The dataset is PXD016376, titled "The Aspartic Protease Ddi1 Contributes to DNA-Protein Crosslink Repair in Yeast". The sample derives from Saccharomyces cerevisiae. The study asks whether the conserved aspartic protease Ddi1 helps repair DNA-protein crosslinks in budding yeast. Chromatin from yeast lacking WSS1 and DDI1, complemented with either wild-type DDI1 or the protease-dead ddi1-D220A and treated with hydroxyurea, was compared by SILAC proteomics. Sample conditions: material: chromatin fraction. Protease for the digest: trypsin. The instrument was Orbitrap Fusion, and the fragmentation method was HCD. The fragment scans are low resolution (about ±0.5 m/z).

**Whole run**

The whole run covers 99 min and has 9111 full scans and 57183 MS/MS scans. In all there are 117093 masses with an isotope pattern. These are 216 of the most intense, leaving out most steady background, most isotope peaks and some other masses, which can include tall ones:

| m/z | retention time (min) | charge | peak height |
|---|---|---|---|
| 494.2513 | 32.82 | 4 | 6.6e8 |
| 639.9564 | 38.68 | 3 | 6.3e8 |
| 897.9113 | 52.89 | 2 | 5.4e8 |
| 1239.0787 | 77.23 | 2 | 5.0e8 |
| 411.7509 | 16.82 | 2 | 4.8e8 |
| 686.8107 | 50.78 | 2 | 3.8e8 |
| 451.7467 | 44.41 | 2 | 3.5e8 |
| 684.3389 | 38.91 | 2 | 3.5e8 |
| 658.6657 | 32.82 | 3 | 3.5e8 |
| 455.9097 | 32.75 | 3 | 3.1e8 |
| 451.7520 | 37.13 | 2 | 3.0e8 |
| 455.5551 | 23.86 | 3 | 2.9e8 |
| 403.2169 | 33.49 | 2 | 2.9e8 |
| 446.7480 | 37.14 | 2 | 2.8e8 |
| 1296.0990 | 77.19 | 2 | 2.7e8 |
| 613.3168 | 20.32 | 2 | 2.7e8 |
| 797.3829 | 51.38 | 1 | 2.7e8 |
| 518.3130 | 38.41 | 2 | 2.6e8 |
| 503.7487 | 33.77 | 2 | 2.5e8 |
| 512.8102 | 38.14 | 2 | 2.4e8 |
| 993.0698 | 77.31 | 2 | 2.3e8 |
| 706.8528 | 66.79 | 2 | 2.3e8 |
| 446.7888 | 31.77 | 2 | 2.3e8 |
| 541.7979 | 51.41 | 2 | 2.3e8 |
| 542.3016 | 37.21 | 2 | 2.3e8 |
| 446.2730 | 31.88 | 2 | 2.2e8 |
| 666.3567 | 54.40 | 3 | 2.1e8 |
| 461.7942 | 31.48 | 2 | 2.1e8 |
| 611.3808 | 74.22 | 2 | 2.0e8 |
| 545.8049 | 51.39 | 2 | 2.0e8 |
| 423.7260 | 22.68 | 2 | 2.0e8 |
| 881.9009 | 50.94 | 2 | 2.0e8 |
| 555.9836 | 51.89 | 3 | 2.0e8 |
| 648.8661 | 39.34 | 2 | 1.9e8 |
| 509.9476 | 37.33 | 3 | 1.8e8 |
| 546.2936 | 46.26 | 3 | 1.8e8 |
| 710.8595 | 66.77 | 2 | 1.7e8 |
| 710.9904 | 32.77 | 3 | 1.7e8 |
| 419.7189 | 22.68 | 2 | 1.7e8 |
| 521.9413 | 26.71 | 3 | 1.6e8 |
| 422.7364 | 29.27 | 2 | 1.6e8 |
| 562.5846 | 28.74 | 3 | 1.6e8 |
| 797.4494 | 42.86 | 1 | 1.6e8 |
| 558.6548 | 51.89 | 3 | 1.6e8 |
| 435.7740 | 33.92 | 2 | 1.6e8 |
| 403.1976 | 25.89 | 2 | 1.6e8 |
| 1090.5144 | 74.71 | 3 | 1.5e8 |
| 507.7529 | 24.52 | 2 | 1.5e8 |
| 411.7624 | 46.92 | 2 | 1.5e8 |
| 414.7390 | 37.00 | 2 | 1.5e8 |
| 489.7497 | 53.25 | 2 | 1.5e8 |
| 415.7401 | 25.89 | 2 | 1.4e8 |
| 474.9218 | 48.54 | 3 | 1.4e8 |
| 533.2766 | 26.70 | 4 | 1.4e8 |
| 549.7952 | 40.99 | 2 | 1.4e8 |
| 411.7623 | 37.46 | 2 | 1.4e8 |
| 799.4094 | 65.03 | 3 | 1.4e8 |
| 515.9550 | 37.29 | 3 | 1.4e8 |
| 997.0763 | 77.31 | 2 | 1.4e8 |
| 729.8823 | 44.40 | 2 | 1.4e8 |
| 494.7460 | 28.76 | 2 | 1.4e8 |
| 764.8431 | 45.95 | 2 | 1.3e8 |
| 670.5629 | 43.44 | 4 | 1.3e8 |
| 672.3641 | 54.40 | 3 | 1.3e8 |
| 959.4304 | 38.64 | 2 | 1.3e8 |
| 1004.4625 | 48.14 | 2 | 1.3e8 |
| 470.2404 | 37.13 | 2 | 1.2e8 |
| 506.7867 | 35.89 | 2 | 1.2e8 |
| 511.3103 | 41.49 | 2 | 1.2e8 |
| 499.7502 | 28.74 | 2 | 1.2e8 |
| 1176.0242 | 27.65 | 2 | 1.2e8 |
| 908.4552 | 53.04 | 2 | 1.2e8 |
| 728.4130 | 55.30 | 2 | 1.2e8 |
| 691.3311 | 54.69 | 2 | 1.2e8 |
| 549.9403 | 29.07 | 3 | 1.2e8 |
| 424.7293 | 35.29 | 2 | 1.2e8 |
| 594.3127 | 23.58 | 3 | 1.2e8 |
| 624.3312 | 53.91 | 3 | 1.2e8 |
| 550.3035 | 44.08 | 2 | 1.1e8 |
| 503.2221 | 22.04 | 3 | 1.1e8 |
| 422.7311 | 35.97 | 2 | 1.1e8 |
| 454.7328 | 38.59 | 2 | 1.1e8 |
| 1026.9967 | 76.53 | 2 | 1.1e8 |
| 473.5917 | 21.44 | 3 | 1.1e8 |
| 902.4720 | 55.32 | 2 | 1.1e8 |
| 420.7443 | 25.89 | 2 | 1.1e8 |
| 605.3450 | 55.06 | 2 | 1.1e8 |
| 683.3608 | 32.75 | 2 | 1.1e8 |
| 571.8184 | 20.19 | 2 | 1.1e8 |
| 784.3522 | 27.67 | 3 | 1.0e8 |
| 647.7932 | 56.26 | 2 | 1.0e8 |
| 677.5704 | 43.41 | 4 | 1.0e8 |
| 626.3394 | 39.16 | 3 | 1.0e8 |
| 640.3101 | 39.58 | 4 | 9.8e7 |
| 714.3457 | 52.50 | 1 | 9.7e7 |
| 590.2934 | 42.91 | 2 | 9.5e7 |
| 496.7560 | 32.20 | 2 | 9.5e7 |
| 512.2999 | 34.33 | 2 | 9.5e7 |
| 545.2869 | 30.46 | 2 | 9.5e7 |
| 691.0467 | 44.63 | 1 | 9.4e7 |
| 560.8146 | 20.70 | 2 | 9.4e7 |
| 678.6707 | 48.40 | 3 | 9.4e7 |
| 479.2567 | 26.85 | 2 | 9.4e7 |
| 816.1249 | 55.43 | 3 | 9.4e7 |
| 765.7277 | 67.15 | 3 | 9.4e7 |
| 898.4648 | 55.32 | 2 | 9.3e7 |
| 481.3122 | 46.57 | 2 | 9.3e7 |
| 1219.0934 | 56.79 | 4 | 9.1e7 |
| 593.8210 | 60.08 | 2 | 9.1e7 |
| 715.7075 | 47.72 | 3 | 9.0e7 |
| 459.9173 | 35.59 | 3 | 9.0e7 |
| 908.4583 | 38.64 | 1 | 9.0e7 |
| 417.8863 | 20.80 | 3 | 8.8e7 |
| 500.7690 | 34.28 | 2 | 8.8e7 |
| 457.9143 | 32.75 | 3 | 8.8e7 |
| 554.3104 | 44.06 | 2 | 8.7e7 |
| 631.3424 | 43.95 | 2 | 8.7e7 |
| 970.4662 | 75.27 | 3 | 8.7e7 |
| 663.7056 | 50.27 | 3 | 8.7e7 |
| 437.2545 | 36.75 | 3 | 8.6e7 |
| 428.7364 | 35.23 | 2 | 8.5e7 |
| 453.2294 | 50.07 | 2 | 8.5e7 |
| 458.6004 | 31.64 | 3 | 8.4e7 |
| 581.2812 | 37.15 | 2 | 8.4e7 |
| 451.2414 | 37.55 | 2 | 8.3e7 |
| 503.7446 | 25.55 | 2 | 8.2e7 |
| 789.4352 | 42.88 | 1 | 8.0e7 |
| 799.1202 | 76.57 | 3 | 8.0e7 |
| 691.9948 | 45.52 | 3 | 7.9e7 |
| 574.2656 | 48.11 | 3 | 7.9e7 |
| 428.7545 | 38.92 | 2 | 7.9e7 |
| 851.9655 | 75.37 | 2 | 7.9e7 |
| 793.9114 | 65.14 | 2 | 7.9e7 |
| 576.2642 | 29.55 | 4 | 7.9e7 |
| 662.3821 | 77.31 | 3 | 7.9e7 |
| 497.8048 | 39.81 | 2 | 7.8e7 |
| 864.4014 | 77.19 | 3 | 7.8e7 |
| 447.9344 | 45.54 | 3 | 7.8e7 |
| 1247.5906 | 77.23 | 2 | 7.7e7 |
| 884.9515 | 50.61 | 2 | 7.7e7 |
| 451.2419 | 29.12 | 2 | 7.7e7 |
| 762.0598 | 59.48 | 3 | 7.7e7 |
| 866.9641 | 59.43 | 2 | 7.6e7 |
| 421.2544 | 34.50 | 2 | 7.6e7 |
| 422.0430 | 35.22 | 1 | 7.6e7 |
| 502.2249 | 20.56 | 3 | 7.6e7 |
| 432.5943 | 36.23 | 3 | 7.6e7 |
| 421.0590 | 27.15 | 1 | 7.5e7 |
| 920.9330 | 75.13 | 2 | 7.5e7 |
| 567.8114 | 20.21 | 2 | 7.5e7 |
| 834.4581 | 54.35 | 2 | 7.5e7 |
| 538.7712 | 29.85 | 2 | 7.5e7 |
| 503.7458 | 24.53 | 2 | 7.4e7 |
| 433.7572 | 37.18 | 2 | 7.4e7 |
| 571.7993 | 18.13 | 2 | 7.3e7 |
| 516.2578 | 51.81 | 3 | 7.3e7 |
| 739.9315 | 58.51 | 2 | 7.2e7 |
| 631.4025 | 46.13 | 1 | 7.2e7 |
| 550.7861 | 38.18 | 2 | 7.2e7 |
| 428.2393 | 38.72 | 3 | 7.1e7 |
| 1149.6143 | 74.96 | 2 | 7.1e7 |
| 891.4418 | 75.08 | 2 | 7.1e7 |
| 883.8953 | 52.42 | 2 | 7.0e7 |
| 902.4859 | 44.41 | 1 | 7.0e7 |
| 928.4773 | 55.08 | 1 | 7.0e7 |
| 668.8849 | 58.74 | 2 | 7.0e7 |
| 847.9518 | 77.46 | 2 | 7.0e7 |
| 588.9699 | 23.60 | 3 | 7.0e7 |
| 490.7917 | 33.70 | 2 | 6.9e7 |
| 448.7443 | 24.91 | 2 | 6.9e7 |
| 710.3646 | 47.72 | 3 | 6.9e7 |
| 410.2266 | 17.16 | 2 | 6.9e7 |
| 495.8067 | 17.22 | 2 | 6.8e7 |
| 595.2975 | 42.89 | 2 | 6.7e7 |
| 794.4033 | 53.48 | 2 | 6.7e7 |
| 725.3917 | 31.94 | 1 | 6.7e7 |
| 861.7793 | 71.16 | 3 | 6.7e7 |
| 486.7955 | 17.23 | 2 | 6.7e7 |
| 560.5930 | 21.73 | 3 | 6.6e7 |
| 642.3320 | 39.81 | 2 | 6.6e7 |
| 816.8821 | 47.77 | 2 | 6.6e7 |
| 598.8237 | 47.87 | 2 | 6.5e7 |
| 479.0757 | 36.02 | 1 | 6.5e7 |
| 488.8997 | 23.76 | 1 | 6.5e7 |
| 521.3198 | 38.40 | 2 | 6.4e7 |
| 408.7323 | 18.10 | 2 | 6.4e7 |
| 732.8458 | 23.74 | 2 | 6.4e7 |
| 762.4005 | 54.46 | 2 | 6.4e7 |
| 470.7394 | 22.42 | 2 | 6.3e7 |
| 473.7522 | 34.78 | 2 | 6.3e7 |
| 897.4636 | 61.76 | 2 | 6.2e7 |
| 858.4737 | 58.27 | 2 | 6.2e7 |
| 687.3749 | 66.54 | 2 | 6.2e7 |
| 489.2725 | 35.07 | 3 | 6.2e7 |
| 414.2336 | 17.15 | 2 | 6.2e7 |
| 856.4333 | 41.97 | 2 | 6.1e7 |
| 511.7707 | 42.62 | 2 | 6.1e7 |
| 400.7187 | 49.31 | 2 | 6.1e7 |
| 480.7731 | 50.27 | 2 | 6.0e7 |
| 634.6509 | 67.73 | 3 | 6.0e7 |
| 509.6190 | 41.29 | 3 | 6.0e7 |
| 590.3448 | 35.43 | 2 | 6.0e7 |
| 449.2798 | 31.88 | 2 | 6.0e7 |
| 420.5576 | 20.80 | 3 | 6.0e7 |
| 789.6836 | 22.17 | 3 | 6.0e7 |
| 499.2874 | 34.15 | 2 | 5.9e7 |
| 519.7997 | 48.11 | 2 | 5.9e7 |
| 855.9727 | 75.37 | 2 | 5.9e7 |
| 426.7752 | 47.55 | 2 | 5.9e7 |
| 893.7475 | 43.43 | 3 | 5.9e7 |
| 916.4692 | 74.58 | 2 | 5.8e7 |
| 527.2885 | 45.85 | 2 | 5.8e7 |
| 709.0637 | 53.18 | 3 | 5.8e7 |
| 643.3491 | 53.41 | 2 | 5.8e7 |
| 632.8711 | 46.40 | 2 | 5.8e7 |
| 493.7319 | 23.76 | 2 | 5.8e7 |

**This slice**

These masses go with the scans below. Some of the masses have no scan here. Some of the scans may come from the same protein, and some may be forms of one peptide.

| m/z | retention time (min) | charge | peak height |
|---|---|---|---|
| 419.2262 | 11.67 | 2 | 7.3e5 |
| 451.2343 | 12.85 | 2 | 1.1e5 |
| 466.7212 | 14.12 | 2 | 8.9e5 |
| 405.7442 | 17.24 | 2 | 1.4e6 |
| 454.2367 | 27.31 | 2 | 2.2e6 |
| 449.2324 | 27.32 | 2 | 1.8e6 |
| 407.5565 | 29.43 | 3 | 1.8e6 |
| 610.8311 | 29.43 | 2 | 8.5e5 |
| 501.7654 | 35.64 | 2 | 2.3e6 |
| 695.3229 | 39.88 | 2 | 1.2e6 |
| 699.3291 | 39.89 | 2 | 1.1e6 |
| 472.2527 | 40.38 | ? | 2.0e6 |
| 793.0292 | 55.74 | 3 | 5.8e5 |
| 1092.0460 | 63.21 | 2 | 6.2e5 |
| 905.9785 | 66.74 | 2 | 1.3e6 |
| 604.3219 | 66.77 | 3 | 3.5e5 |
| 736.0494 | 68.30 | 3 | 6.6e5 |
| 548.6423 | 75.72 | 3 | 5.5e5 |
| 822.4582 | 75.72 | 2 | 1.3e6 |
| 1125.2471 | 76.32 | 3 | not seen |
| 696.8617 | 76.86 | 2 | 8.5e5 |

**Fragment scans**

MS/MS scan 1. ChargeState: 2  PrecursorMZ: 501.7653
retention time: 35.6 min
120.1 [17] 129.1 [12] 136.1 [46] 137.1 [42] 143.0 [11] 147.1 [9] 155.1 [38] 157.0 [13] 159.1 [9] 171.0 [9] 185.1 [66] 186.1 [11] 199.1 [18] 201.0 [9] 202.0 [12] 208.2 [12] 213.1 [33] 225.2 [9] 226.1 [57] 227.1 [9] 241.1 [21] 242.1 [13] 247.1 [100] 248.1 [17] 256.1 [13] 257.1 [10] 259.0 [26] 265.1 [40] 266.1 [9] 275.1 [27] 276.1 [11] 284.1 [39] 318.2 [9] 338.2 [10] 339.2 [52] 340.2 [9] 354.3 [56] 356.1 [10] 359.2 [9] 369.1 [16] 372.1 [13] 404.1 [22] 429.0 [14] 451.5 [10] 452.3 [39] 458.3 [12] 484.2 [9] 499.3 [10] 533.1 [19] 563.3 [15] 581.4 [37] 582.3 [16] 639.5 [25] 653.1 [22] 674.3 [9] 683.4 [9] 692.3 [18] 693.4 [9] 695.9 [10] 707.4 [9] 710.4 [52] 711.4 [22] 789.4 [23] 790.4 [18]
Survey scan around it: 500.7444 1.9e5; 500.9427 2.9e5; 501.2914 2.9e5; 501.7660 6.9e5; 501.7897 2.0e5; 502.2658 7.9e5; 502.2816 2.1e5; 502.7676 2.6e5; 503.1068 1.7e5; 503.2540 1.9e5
Explained peaks: 155.1 (y(1)), 226.1 (y(2)), 339.2 (y(3)), 452.3 (y(4)), 581.4 (y(5)), 710.4 (y(6)), 208.2 (y(2)-H2O), 563.3 (y(5)-H2O), 692.3 (y(6)-H2O), 275.1 (b(2)-H2O), 404.1 (b(3)-H2O), 533.1 (b(4)-H2O), 265.1 (a(2)), 136.1 (Imm-Y), 582.3 (y(5) 13C), 711.4 (y(6) 13C)
Best hit: EYEEILAK[Label:13C(6)15N(2)] (99%)
Protein: Glycine--tRNA ligase 1, mitochondrial (GRS1, P38088)

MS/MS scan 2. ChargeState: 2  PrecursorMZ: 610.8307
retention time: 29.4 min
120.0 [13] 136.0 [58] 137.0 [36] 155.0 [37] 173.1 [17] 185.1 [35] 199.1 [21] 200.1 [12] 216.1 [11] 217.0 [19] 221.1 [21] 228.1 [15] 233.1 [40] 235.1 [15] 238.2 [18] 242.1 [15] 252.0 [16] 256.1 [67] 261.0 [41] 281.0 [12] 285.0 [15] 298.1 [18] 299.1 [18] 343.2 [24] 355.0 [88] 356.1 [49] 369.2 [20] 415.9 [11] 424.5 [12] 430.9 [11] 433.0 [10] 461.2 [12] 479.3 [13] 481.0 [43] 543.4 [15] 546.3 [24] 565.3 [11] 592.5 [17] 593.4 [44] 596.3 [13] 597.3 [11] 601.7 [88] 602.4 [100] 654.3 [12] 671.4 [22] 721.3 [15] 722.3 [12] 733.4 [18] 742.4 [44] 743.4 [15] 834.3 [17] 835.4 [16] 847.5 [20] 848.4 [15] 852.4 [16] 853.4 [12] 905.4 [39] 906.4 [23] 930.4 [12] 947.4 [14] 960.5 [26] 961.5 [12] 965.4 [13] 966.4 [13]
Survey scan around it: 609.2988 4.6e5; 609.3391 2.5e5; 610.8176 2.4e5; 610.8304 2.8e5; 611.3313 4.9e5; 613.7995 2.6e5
Explained peaks: 155.0 (y(1)), 256.1 (y(2)), 369.2 (y(3)), 596.3 (y(5)), 733.4 (y(6)), 847.5 (y(7)), 960.5 (y(8)), 481.0 (y(8)²⁺), 546.3 (y(9)²⁺), 261.0 (b(2)), 852.4 (b(7)), 965.4 (b(8)), 238.2 (y(2)-H2O), 721.3 (b(6)-H2O), 834.3 (b(7)-H2O), 947.4 (b(8)-H2O), 233.1 (a(2)), 601.7 (parent-H2O²⁺), 961.5 (y(8) 13C)
Best hit: EMLNHNLITK[Label:13C(6)15N(2)] (99%)
Protein: Succinate--CoA ligase [ADP-forming] subunit beta, mitochondrial (LSC2, P53312)

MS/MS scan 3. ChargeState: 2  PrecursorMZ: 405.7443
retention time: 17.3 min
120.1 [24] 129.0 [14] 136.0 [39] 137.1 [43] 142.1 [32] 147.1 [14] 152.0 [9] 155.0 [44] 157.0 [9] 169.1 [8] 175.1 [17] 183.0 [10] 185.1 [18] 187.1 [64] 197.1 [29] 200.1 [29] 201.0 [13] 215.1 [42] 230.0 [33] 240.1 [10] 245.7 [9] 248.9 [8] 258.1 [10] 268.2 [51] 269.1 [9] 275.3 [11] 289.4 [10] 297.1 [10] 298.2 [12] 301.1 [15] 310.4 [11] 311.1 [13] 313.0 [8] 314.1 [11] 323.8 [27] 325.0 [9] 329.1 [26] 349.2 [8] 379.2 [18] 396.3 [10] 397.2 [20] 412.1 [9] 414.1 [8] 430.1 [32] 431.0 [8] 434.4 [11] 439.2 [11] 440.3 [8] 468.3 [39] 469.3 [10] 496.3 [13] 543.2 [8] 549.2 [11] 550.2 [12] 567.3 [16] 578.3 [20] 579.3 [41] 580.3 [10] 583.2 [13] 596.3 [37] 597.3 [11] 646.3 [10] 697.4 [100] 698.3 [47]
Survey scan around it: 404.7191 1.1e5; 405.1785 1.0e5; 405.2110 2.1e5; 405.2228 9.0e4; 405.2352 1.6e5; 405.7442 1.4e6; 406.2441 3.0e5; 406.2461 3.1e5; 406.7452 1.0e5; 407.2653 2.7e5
Explained peaks: 155.0 (y(1)), 268.2 (y(2)), 468.3 (y(4)), 596.3 (y(5)), 697.4 (y(6)), 349.2 (y(6)²⁺), 215.1 (b(2)), 414.1 (b(4)), 543.2 (b(5)), 137.1 (y(1)-H2O), 379.2 (y(3)-H2O), 578.3 (y(5)-H2O), 197.1 (b(2)-H2O), 187.1 (a(2)), 469.3 (y(4) 13C), 597.3 (y(5) 13C), 698.3 (y(6) 13C)
Best hit: ITQAEIK[Label:13C(6)15N(2)] (99%)
Protein: Ribosome assembly protein SQT1 (SQT1, P35184)

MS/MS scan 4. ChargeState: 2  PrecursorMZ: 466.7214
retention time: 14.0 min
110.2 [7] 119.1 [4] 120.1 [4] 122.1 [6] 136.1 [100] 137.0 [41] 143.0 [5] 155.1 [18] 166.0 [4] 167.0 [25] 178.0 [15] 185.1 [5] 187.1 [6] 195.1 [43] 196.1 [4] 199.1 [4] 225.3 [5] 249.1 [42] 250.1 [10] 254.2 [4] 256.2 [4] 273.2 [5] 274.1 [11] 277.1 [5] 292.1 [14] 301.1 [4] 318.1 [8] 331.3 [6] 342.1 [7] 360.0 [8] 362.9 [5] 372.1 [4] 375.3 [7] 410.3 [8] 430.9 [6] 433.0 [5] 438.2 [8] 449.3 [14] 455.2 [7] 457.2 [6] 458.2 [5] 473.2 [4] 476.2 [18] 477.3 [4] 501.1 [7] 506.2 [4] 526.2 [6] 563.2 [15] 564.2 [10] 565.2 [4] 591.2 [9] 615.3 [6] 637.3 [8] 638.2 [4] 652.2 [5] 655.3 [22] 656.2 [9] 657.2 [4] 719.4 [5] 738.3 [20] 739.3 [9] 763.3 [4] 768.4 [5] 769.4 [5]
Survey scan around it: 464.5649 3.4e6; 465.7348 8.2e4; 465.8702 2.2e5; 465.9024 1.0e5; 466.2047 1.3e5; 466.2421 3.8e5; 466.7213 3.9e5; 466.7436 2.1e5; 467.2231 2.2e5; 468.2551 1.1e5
Explained peaks: 155.1 (y(1)), 318.1 (y(2)), 375.3 (y(3)), 476.2 (y(4)), 591.2 (y(5)), 738.3 (y(6)), 438.2 (y(7)²⁺), 195.1 (b(2)), 342.1 (b(3)), 457.2 (b(4)), 615.3 (b(6)), 178.0 (b(2)-NH3), 167.0 (a(2)), 120.1 (Imm-F), 136.1 (Imm-Y), 477.3 (y(4) 13C), 739.3 (y(6) 13C)
Best hit: GHFDTGYK[Label:13C(6)15N(2)] (99%)
Protein: Succinate--CoA ligase [ADP-forming] subunit beta, mitochondrial (LSC2, P53312)

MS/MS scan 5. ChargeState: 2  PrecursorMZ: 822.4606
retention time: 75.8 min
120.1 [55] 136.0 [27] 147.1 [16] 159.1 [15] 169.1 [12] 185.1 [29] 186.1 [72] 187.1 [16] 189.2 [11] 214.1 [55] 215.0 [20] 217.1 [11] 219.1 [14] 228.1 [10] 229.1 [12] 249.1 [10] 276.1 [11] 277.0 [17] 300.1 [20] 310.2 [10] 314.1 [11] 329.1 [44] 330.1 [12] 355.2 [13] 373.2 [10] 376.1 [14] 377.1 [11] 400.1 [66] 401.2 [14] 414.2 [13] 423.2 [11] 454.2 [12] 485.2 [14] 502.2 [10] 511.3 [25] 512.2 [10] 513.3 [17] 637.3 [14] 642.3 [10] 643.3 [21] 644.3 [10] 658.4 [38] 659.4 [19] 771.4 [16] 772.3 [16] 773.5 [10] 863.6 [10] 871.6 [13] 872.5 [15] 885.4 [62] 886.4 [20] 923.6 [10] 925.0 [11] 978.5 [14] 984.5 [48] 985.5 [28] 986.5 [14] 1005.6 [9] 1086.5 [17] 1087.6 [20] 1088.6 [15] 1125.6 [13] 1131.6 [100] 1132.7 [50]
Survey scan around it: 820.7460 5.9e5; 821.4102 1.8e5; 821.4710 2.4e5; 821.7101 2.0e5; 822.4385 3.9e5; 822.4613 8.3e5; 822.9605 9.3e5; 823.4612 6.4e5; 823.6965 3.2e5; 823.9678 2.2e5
Explained peaks: 185.1 (y(1)), 454.2 (y(4)), 511.3 (y(5)), 658.4 (y(6)), 771.4 (y(7)), 885.4 (y(8)), 984.5 (y(9)), 1131.6 (y(10)), 214.1 (b(2)), 329.1 (b(3)), 400.1 (b(4)), 513.3 (b(5)), 642.3 (b(6)-H2O), 643.3 (b(6)-NH3), 186.1 (a(2)), 485.2 (a(5)), 120.1 (Imm-F), 401.2 (b(4) 13C), 512.2 (y(5) 13C), 644.3 (b(6)-NH3 13C), 659.4 (y(6) 13C), 886.4 (y(8) 13C), 985.5 (y(9) 13C), 1132.7 (y(10) 13C)
Best hit: NVDAIFVNIFGGIVR[Label:13C(6)15N(4)] (99%)
Protein: Succinate--CoA ligase [ADP-forming] subunit beta, mitochondrial (LSC2, P53312)

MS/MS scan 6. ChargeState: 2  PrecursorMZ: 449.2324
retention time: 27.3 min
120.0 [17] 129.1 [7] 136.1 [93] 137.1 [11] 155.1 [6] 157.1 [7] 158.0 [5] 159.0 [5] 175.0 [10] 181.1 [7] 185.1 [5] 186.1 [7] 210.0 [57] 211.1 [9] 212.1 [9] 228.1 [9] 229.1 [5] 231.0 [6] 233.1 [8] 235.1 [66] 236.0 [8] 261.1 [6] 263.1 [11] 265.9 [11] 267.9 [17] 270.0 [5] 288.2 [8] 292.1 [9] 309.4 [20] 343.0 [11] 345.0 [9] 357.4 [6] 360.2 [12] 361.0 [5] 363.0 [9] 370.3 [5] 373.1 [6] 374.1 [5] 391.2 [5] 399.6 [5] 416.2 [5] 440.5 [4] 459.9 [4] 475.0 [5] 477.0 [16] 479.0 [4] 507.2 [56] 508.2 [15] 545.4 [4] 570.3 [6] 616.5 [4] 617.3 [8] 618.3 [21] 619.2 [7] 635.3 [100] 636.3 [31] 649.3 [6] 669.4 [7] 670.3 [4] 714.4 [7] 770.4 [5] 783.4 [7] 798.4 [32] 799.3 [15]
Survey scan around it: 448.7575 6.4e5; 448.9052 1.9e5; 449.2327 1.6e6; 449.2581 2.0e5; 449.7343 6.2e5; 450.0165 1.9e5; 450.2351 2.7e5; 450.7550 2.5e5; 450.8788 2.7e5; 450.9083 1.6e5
Explained peaks: 175.0 (y(1)), 360.2 (y(3)), 507.2 (y(4)), 635.3 (y(5)), 798.4 (y(6)), 399.6 (y(6)²⁺), 263.1 (b(2)), 391.2 (b(3)), 157.1 (y(1)-H2O), 228.1 (y(2)-H2O), 343.0 (y(3)-NH3), 617.3 (y(5)-H2O), 618.3 (y(5)-NH3), 373.1 (b(3)-H2O), 235.1 (a(2)), 120.0 (Imm-F), 136.1 (Imm-Y), 508.2 (y(4) 13C), 619.2 (y(5)-NH3 13C), 636.3 (y(5) 13C), 799.3 (y(6) 13C)
Best hit: VYQFNAR (95%)
Protein: Ribosome assembly protein SQT1 (SQT1, P35184)

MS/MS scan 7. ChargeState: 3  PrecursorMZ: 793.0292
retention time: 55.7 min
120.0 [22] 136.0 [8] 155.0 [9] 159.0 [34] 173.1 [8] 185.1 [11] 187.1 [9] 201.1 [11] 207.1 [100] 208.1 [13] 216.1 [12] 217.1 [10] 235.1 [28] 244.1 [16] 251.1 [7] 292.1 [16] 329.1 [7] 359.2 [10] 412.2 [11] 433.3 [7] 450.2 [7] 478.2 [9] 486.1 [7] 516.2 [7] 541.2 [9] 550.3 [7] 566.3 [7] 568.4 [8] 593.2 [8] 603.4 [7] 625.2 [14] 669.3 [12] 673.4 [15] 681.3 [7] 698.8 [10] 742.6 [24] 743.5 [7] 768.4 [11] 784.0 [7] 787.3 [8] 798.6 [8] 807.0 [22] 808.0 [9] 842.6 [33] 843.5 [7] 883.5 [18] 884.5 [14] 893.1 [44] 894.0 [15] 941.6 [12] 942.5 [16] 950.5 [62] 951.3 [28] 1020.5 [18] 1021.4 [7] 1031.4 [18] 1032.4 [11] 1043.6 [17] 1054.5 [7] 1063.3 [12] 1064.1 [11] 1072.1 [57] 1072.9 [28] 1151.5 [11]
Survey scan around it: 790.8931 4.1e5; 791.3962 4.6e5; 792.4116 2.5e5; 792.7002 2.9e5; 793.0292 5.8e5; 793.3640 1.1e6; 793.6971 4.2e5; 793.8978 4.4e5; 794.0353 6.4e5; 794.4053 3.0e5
Explained peaks: 185.1 (y(1)), 412.2 (y(3)), 541.2 (y(4)), 669.3 (y(5)), 768.4 (y(6)), 883.5 (y(7)), 1020.5 (y(8)), 625.2 (y(10)²⁺), 698.8 (y(11)²⁺), 742.6 (y(12)²⁺), 807.0 (y(13)²⁺), 842.6 (y(14)²⁺), 893.1 (y(15)²⁺), 950.5 (y(16)²⁺), 1043.6 (y(17)²⁺), 1072.1 (y(18)²⁺), 235.1 (b(2)), 292.1 (b(3)), 478.2 (b(4)), 593.2 (b(5)), 207.1 (a(2)), 450.2 (a(4)), 1031.4 (b(18)-NH3²⁺ or b(18)-H2O²⁺), 787.3 (parent-H2O³⁺), 120.0 (Imm-F), 159.0 (Imm-W), 1021.4 (y(8) 13C)
Best hit: SFGWDTAESFTQHDVQELNR[Label:13C(6)15N(4)] (99%)
Protein: Ubiquitin carboxyl-terminal hydrolase 15 (UBP15, P50101)

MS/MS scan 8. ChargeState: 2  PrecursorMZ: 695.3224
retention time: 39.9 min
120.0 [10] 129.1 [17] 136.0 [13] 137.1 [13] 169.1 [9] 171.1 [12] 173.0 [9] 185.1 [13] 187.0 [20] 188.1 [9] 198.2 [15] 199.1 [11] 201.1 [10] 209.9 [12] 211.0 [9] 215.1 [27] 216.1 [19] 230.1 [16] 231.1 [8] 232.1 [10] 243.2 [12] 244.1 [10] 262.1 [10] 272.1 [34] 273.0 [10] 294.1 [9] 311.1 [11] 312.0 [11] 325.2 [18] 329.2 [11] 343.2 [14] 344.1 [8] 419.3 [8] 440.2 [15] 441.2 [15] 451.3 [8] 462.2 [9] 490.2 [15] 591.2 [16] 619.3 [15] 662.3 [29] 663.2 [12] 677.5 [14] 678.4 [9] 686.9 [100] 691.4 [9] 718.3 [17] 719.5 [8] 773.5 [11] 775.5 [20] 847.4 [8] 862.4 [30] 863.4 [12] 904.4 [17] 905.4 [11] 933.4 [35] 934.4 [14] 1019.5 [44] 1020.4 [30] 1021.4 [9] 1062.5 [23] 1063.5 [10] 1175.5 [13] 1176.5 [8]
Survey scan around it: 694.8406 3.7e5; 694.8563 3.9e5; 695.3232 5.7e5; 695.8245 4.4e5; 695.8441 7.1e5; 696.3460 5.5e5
Explained peaks: 262.1 (y(2)), 490.2 (y(4)), 619.3 (y(5)), 718.3 (y(6)), 847.4 (y(7)), 904.4 (y(8)), 1019.5 (y(9)), 1175.5 (y(11)), 215.1 (b(2)), 272.1 (b(3)), 129.1 (y(1)-H2O), 187.0 (a(2)), 343.2 (a(4)), 719.5 (y(6) 13C), 905.4 (y(8) 13C), 1020.4 (y(9) 13C), 1176.5 (y(11) 13C)
Best hit: VDGVDGEVELDDK (99%)
Protein: Glycine--tRNA ligase 1, mitochondrial (GRS1, P38088)

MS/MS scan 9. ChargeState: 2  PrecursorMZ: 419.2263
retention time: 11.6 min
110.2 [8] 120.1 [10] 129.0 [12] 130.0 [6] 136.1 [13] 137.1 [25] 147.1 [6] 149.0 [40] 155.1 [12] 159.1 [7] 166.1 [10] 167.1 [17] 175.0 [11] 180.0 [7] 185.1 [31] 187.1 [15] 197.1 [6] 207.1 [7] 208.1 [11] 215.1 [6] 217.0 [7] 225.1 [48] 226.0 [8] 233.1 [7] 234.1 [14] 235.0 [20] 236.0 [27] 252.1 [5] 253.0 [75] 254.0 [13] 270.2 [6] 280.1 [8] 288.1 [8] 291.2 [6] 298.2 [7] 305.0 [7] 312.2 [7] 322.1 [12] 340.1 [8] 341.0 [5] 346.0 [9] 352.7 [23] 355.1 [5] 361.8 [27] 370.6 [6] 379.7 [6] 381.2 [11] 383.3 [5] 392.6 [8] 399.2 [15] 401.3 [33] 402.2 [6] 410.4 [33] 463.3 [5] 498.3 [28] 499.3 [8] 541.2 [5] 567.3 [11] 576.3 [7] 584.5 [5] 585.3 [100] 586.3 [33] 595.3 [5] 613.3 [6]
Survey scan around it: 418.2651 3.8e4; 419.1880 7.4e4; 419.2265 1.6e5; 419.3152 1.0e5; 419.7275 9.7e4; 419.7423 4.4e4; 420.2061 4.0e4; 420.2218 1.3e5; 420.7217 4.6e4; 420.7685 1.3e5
Explained peaks: 185.1 (y(1)), 298.2 (y(2)), 399.2 (y(3)), 498.3 (y(4)), 585.3 (y(5)), 361.8 (y(6)²⁺), 253.0 (b(2)), 340.1 (b(3)), 167.1 (y(1)-H2O), 280.1 (y(2)-H2O), 381.2 (y(3)-H2O), 567.3 (y(5)-H2O), 235.0 (b(2)-H2O), 322.1 (b(3)-H2O), 225.1 (a(2)), 410.4 (parent-H2O²⁺), 499.3 (y(4) 13C), 586.3 (y(5) 13C)
Best hit: DHSVTLR[Label:13C(6)15N(4)] (99%)
Protein: Glycine--tRNA ligase 1, mitochondrial (GRS1, P38088)

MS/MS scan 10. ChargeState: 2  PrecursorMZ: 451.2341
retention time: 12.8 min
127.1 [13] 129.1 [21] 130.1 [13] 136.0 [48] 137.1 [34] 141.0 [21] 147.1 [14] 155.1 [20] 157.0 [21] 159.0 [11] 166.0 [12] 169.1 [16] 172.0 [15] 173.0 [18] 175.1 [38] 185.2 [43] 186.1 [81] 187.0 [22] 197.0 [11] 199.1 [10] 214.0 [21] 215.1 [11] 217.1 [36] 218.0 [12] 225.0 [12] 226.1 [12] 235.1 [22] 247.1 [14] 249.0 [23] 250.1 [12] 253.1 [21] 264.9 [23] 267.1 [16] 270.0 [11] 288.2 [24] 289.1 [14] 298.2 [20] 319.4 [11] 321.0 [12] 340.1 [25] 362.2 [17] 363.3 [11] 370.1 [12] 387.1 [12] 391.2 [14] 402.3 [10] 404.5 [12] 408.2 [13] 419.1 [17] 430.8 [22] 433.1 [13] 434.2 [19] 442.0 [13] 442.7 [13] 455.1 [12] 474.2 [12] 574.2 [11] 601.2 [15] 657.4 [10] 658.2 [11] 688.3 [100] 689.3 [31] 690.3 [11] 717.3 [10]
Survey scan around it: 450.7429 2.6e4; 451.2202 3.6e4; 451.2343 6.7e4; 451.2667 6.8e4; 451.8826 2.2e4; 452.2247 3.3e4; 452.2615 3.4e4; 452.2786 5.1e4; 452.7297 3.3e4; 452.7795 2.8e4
Explained peaks: 185.2 (y(1)), 298.2 (y(2)), 601.2 (y(5)), 688.3 (y(6)), 214.0 (b(2)), 717.3 (b(7)), 197.0 (b(2)-NH3), 370.1 (b(4)-H2O), 186.1 (a(2)), 689.3 (y(6) 13C)
Best hit: NVSSSEIR[Label:13C(6)15N(4)] (95%)
Protein: Nicotinamide mononucleotide adenylyltransferase (POF1, P25576)

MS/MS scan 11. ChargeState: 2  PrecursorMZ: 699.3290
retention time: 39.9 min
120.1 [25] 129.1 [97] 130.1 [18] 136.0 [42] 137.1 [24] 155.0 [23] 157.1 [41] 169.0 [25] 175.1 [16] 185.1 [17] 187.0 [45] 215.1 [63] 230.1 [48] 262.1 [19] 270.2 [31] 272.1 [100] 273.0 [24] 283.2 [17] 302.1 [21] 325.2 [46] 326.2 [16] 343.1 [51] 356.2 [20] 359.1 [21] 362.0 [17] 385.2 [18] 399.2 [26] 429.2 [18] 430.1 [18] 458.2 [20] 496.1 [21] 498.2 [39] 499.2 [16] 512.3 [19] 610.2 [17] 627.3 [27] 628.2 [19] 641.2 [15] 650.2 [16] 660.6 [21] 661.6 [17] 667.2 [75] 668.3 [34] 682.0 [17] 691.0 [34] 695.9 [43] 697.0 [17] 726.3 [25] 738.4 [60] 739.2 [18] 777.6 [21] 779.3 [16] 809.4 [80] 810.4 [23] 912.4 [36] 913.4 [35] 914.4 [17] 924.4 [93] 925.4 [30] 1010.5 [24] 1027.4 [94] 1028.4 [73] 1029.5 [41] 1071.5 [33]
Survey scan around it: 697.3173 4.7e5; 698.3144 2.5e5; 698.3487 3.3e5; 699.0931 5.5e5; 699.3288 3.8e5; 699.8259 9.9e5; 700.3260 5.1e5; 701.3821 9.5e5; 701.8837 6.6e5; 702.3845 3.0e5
Against scan 8, the neutral mass is about 8.01 Da heavier. Shared peaks include scan 8's b(2) and b(3). Moved by the same mass: scan 8's y(2) to 270.2, y(4) to 498.2, y(5) to 627.3, y(6) to 726.3, y(8) to 912.4.
Explained peaks: 155.0 (y(1)), 270.2 (y(2)), 385.2 (y(3)), 498.2 (y(4)), 627.3 (y(5)), 726.3 (y(6)), 912.4 (y(8)), 1027.4 (y(9)), 215.1 (b(2)), 272.1 (b(3)), 610.2 (y(5)-NH3), 1010.5 (y(9)-NH3), 187.0 (a(2)), 458.2 (a(5)), 499.2 (y(4) 13C), 1028.4 (y(9) 13C)
Best hit: VDGVDGEVELDDK[Label:13C(6)15N(2)] (99%)
Protein: Glycine--tRNA ligase 1, mitochondrial (GRS1, P38088)

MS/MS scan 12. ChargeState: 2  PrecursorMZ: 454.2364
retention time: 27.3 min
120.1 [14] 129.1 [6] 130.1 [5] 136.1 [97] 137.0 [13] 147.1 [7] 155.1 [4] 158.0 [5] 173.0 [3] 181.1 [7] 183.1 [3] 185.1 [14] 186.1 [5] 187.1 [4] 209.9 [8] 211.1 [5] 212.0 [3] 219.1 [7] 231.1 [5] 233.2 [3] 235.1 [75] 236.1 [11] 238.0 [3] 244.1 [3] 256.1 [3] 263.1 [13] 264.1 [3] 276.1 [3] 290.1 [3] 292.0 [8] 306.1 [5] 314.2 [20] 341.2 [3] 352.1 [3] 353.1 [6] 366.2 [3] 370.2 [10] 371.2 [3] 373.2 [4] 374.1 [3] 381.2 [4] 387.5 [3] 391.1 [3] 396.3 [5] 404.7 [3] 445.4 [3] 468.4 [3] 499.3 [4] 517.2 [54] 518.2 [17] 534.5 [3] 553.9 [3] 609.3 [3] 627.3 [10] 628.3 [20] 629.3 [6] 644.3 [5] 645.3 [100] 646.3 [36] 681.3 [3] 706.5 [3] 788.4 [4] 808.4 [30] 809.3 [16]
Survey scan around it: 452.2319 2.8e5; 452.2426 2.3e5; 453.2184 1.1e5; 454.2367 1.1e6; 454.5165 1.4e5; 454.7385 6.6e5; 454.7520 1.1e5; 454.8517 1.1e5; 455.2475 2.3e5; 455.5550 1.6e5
Against scan 6, this peptide measures about 10.01 Da heavier. Shared peaks include that scan's b(2) and b(3). Moved by the same mass: that scan's y(1) to 185.1, y(3) to 370.2, y(4) to 517.2, y(5) to 645.3, y(6) to 808.4.
Explained peaks: 185.1 (y(1)), 256.1 (y(2)), 370.2 (y(3)), 517.2 (y(4)), 645.3 (y(5)), 808.4 (y(6)), 263.1 (b(2)), 391.1 (b(3)), 353.1 (y(3)-NH3), 499.3 (y(4)-H2O), 627.3 (y(5)-H2O), 628.3 (y(5)-NH3), 373.2 (b(3)-H2O), 235.1 (a(2)), 120.1 (Imm-F), 136.1 (Imm-Y), 371.2 (y(3) 13C), 518.2 (y(4) 13C), 629.3 (y(5)-NH3 13C), 646.3 (y(5) 13C), 809.3 (y(6) 13C)
Best hit: VYQFNAR[Label:13C(6)15N(4)] (99%)
Protein: Ribosome assembly protein SQT1 (SQT1, P35184)

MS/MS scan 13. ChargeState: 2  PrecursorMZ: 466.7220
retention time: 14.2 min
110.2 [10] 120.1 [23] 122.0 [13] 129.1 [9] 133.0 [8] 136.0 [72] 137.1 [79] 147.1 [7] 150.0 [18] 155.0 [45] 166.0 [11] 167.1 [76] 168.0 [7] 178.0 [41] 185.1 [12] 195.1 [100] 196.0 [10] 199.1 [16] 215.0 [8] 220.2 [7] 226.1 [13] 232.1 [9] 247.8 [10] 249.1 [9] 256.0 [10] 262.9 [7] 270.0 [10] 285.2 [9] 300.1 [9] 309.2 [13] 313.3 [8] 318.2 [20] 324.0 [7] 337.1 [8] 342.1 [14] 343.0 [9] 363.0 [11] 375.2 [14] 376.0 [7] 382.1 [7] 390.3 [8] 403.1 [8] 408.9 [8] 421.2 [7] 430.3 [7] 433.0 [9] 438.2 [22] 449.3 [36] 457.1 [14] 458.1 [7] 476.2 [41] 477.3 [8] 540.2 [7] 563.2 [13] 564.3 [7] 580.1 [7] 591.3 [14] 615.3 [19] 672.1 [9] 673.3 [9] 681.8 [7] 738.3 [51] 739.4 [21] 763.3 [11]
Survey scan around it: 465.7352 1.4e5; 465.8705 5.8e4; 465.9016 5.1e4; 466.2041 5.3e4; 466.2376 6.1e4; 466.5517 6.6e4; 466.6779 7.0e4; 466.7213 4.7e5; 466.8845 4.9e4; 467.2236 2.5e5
The same precursor as scan 4 and at about the same time. The peaks in common include scan 4's b(6), y(1), y(2), y(3), y(4), y(5), y(6) and y(7)²⁺.
Explained peaks: 155.0 (y(1)), 318.2 (y(2)), 375.2 (y(3)), 476.2 (y(4)), 591.3 (y(5)), 738.3 (y(6)), 438.2 (y(7)²⁺), 195.1 (b(2)), 342.1 (b(3)), 457.1 (b(4)), 615.3 (b(6)), 137.1 (y(1)-H2O), 300.1 (y(2)-H2O), 324.0 (b(3)-H2O), 540.2 (b(5)-H2O), 167.1 (a(2)), 120.1 (Imm-F), 136.0 (Imm-Y), 477.3 (y(4) 13C), 739.4 (y(6) 13C)
Best hit: GHFDTGYK[Label:13C(6)15N(2)] (99%)
Protein: Succinate--CoA ligase [ADP-forming] subunit beta, mitochondrial (LSC2, P53312)

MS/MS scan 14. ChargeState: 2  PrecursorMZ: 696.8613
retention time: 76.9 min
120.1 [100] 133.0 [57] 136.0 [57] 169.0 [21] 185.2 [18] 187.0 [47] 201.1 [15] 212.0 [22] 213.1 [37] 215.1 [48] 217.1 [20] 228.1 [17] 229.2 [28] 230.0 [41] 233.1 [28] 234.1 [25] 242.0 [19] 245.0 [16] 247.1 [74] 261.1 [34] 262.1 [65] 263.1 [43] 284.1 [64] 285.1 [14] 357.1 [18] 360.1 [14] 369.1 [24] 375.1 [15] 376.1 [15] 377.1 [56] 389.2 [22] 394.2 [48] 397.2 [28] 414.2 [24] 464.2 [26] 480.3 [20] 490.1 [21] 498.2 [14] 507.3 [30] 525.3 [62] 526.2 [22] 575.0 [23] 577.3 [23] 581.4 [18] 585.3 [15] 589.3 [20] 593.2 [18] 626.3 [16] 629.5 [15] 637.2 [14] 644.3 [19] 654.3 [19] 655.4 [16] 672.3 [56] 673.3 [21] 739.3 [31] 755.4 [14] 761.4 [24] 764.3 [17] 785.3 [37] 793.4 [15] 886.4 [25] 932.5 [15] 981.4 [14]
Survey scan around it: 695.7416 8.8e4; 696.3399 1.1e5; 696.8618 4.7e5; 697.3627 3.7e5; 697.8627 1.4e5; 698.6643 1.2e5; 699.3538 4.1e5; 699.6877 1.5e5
Explained peaks: 133.0 (y(1)), 247.1 (y(2)), 394.2 (y(3)), 507.3 (y(4)), 654.3 (y(5)), 215.1 (b(2)), 498.2 (b(5)), 739.3 (b(7)), 886.4 (b(8)), 376.1 (y(3)-H2O), 490.1 (y(4)-NH3), 637.2 (y(5)-NH3), 480.3 (b(5)-H2O), 593.2 (b(6)-H2O), 981.4 (b(9)-H2O), 187.0 (a(2)), 284.1 (a(3)), 120.1 (Imm-F)
Best hit: LTPADLQFLFNN (99%)
Protein: DNA repair protein RAD16 (RAD16, P31244)

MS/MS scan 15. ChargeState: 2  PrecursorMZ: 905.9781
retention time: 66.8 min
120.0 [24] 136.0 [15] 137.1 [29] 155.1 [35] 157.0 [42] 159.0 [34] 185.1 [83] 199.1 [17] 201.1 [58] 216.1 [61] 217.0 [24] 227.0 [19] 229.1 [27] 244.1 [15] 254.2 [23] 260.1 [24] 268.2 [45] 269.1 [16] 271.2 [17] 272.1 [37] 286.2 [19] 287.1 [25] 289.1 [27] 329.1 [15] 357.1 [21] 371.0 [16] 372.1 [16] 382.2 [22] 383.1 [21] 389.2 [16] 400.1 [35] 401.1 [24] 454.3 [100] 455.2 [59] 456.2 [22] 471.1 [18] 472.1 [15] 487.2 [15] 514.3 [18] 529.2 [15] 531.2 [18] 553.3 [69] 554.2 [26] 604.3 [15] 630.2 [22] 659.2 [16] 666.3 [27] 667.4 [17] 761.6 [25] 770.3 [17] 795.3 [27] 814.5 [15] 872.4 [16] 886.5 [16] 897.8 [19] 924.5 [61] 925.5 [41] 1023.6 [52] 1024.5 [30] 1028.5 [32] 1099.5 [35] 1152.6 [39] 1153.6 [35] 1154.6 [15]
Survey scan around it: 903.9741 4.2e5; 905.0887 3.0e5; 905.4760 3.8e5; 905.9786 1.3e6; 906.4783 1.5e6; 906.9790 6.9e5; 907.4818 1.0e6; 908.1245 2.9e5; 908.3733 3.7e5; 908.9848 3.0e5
Explained peaks: 155.1 (y(1)), 268.2 (y(2)), 454.3 (y(3)), 553.3 (y(4)), 666.3 (y(5)), 795.3 (y(6)), 924.5 (y(7)), 1023.6 (y(8)), 1152.6 (y(9)), 185.1 (b(2)), 272.1 (b(3)), 400.1 (b(4)), 531.2 (b(5)), 659.2 (b(6)), 137.1 (y(1)-H2O), 382.2 (b(4)-H2O), 514.3 (b(5)-NH3), 770.3 (b(7)-H2O), 157.0 (a(2)), 244.1 (a(3)), 159.0 (Imm-W), 554.2 (y(4) 13C), 925.5 (y(7) 13C), 1024.5 (y(8) 13C), 1153.6 (y(9) 13C)
Best hit: LASQMQEVEEIVWLK[Label:13C(6)15N(2)] (99%)
Protein: Ribosome assembly protein SQT1 (SQT1, P35184)

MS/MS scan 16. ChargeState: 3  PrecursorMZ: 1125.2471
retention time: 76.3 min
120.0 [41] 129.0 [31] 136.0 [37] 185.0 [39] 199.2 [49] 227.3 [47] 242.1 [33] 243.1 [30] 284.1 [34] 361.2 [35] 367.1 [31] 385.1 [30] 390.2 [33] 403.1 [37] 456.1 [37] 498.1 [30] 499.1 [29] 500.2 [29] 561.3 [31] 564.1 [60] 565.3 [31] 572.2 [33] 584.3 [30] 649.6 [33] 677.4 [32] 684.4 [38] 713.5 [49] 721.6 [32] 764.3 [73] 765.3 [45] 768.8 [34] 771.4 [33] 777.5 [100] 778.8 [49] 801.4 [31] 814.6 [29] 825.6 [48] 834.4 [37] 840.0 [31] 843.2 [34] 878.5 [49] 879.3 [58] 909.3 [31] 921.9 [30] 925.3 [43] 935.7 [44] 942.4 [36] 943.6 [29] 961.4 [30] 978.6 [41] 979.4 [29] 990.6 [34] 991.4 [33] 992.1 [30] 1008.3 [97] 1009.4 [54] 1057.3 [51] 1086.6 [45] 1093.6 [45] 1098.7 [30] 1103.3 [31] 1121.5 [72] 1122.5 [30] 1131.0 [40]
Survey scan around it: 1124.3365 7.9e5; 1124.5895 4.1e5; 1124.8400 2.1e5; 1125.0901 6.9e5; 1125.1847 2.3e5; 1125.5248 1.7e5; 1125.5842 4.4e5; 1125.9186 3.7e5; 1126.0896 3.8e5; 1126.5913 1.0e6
Explained peaks: 390.2 (y(3)), 564.1 (y(5)), 677.4 (y(6)), 764.3 (y(7)), 879.3 (y(8)), 1008.3 (y(9)), 1121.5 (y(10)), 284.1 (b(3)), 713.5 (b(13)²⁺), 777.5 (b(14)²⁺), 834.4 (b(15)²⁺), 129.0 (y(1)-H2O), 199.2 (a(2)), 120.0 (Imm-F), 765.3 (y(7) 13C), 1009.4 (y(9) 13C), 1122.5 (y(10) 13C)
Best hit: LLGFGHFAVNQLQQLSDISAIIEDSISSNEK (99%)
Protein: Ubiquitin carboxyl-terminal hydrolase 15 (UBP15, P50101)

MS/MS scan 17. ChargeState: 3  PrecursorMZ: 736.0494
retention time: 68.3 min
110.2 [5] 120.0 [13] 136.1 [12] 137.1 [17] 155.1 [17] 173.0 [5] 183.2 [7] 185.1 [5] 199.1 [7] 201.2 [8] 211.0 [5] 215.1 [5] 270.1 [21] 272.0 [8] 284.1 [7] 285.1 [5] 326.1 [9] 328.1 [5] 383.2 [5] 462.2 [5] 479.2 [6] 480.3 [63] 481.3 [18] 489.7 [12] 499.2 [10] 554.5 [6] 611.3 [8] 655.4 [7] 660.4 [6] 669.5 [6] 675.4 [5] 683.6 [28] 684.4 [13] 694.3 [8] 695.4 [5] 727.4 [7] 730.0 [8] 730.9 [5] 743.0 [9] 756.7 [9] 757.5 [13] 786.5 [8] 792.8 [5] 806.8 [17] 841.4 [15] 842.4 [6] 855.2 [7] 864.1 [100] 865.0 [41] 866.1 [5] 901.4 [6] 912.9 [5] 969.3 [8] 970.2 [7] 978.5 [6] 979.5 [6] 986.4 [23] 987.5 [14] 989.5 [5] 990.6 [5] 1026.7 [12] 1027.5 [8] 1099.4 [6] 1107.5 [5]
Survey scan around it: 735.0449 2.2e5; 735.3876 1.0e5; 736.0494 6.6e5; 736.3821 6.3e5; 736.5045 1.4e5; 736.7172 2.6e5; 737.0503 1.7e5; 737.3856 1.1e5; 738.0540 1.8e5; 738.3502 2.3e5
Explained peaks: 155.1 (y(1)), 270.1 (y(2)), 383.2 (y(3)), 480.3 (y(4)), 694.3 (y(6)), 841.4 (y(7)), 978.5 (y(8)), 489.7 (y(8)²⁺), 1107.5 (y(9)), 675.4 (y(11)²⁺), 272.0 (b(4)²⁺), 655.4 (b(5)), 328.1 (b(5)²⁺), 786.5 (b(6)), 986.4 (b(8)), 1099.4 (b(9)), 683.6 (b(11)²⁺), 756.7 (b(12)²⁺), 806.8 (b(13)²⁺), 864.1 (b(14)²⁺), 1026.7 (b(17)²⁺), 137.1 (y(1)-H2O), 462.2 (y(4)-H2O), 120.0 (Imm-F), 481.3 (y(4) 13C), 842.4 (y(7) 13C), 987.5 (b(8) 13C)
Best hit: VR[Label:13C(6)15N(4)]EFLMAEIEHFVDPLDK[Label:13C(6)15N(2)] (99%)
Protein: Glycine--tRNA ligase 1, mitochondrial (GRS1, P38088)

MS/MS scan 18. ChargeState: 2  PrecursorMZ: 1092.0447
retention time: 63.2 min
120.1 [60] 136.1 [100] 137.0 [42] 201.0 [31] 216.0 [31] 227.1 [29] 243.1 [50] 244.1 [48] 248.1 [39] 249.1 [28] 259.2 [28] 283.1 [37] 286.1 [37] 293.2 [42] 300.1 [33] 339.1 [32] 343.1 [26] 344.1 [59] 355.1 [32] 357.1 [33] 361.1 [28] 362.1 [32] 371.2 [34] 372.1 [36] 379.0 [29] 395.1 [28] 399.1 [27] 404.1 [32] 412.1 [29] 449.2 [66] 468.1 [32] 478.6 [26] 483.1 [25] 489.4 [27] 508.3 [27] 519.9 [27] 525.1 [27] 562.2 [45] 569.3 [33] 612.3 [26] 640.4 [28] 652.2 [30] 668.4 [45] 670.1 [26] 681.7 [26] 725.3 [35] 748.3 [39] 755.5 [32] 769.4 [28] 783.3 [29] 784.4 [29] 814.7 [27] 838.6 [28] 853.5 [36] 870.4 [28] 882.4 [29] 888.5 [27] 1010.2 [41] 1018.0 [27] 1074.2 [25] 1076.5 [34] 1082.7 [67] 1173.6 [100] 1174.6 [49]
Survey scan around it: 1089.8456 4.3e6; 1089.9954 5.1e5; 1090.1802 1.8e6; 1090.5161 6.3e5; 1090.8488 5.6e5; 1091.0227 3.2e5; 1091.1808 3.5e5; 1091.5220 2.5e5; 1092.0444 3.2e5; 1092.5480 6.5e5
Explained peaks: 286.1 (y(2)), 449.2 (y(3)), 562.2 (y(4)), 1076.5 (y(9)), 1173.6 (y(10)), 362.1 (b(3)), 525.1 (b(4)), 783.3 (b(6)), 882.4 (b(7)), 344.1 (b(3)-H2O), 1082.7 (parent-H2O²⁺), 120.1 (Imm-F), 136.1 (Imm-Y), 1174.6 (y(10) 13C)
Best hit: LTFYEEVQPGTINEIYMK[Label:13C(6)15N(2)] (99%)
Protein: Ubiquitin carboxyl-terminal hydrolase 15 (UBP15, P50101)

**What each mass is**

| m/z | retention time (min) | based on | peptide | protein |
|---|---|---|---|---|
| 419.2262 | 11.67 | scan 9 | DHSVTLR[Label:13C(6)15N(4)] | GRS1 |
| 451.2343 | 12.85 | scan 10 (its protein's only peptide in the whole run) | NVSSSEIR[Label:13C(6)15N(4)] | POF1 (rests on one peptide) |
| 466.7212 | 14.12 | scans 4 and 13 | GHFDTGYK[Label:13C(6)15N(2)] | LSC2 |
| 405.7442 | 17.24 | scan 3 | ITQAEIK[Label:13C(6)15N(2)] | SQT1 |
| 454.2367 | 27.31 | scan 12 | VYQFNAR[Label:13C(6)15N(4)] | SQT1 |
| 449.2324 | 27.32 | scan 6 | VYQFNAR | SQT1 |
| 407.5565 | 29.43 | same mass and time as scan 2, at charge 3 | EMLNHNLITK[Label:13C(6)15N(2)] | LSC2 |
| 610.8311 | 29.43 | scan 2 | EMLNHNLITK[Label:13C(6)15N(2)] | LSC2 |
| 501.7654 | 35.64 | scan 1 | EYEEILAK[Label:13C(6)15N(2)] | GRS1 |
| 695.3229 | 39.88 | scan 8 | VDGVDGEVELDDK | GRS1 |
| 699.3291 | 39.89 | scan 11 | VDGVDGEVELDDK[Label:13C(6)15N(2)] | GRS1 |
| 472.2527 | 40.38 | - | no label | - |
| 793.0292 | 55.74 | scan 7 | SFGWDTAESFTQHDVQELNR[Label:13C(6)15N(4)] | UBP15 |
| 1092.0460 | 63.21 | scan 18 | LTFYEEVQPGTINEIYMK[Label:13C(6)15N(2)] | UBP15 |
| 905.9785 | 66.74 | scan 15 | LASQMQEVEEIVWLK[Label:13C(6)15N(2)] | SQT1 |
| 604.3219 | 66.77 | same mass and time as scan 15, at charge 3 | LASQMQEVEEIVWLK[Label:13C(6)15N(2)] | SQT1 |
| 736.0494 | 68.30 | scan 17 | VR[Label:13C(6)15N(4)]EFLMAEIEHFVDPLDK[Label:13C(6)15N(2)] | GRS1 |
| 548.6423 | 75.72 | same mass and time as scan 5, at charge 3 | NVDAIFVNIFGGIVR[Label:13C(6)15N(4)] | LSC2 |
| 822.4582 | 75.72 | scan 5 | NVDAIFVNIFGGIVR[Label:13C(6)15N(4)] | LSC2 |
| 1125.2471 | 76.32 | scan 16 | LLGFGHFAVNQLQQLSDISAIIEDSISSNEK | UBP15 |
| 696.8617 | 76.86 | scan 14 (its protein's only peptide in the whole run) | LTPADLQFLFNN | RAD16 (rests on one peptide) |

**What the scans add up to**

- Scans 1, 8, 9, 11 and 17: 4 peptides of Glycine--tRNA ligase 1, mitochondrial (GRS1, P38088). These scans cover residues 190-197, 295-312, 497-509 and 634-640 of its 690 residues.
- Scans 2, 4, 5 and 13: 3 peptides of Succinate--CoA ligase [ADP-forming] subunit beta, mitochondrial (LSC2, P53312). These scans cover residues 87-94, 112-121 and 350-364 of its 427 residues.
- Scans 3, 6, 12 and 15: 3 peptides of Ribosome assembly protein SQT1 (SQT1, P35184). These scans cover residues 147-161, 244-250 and 374-380 of its 431 residues.
- Scans 7, 16 and 18: 3 peptides of Ubiquitin carboxyl-terminal hydrolase 15 (UBP15, P50101). These scans cover residues 273-292 and 787-835 of its 1230 residues.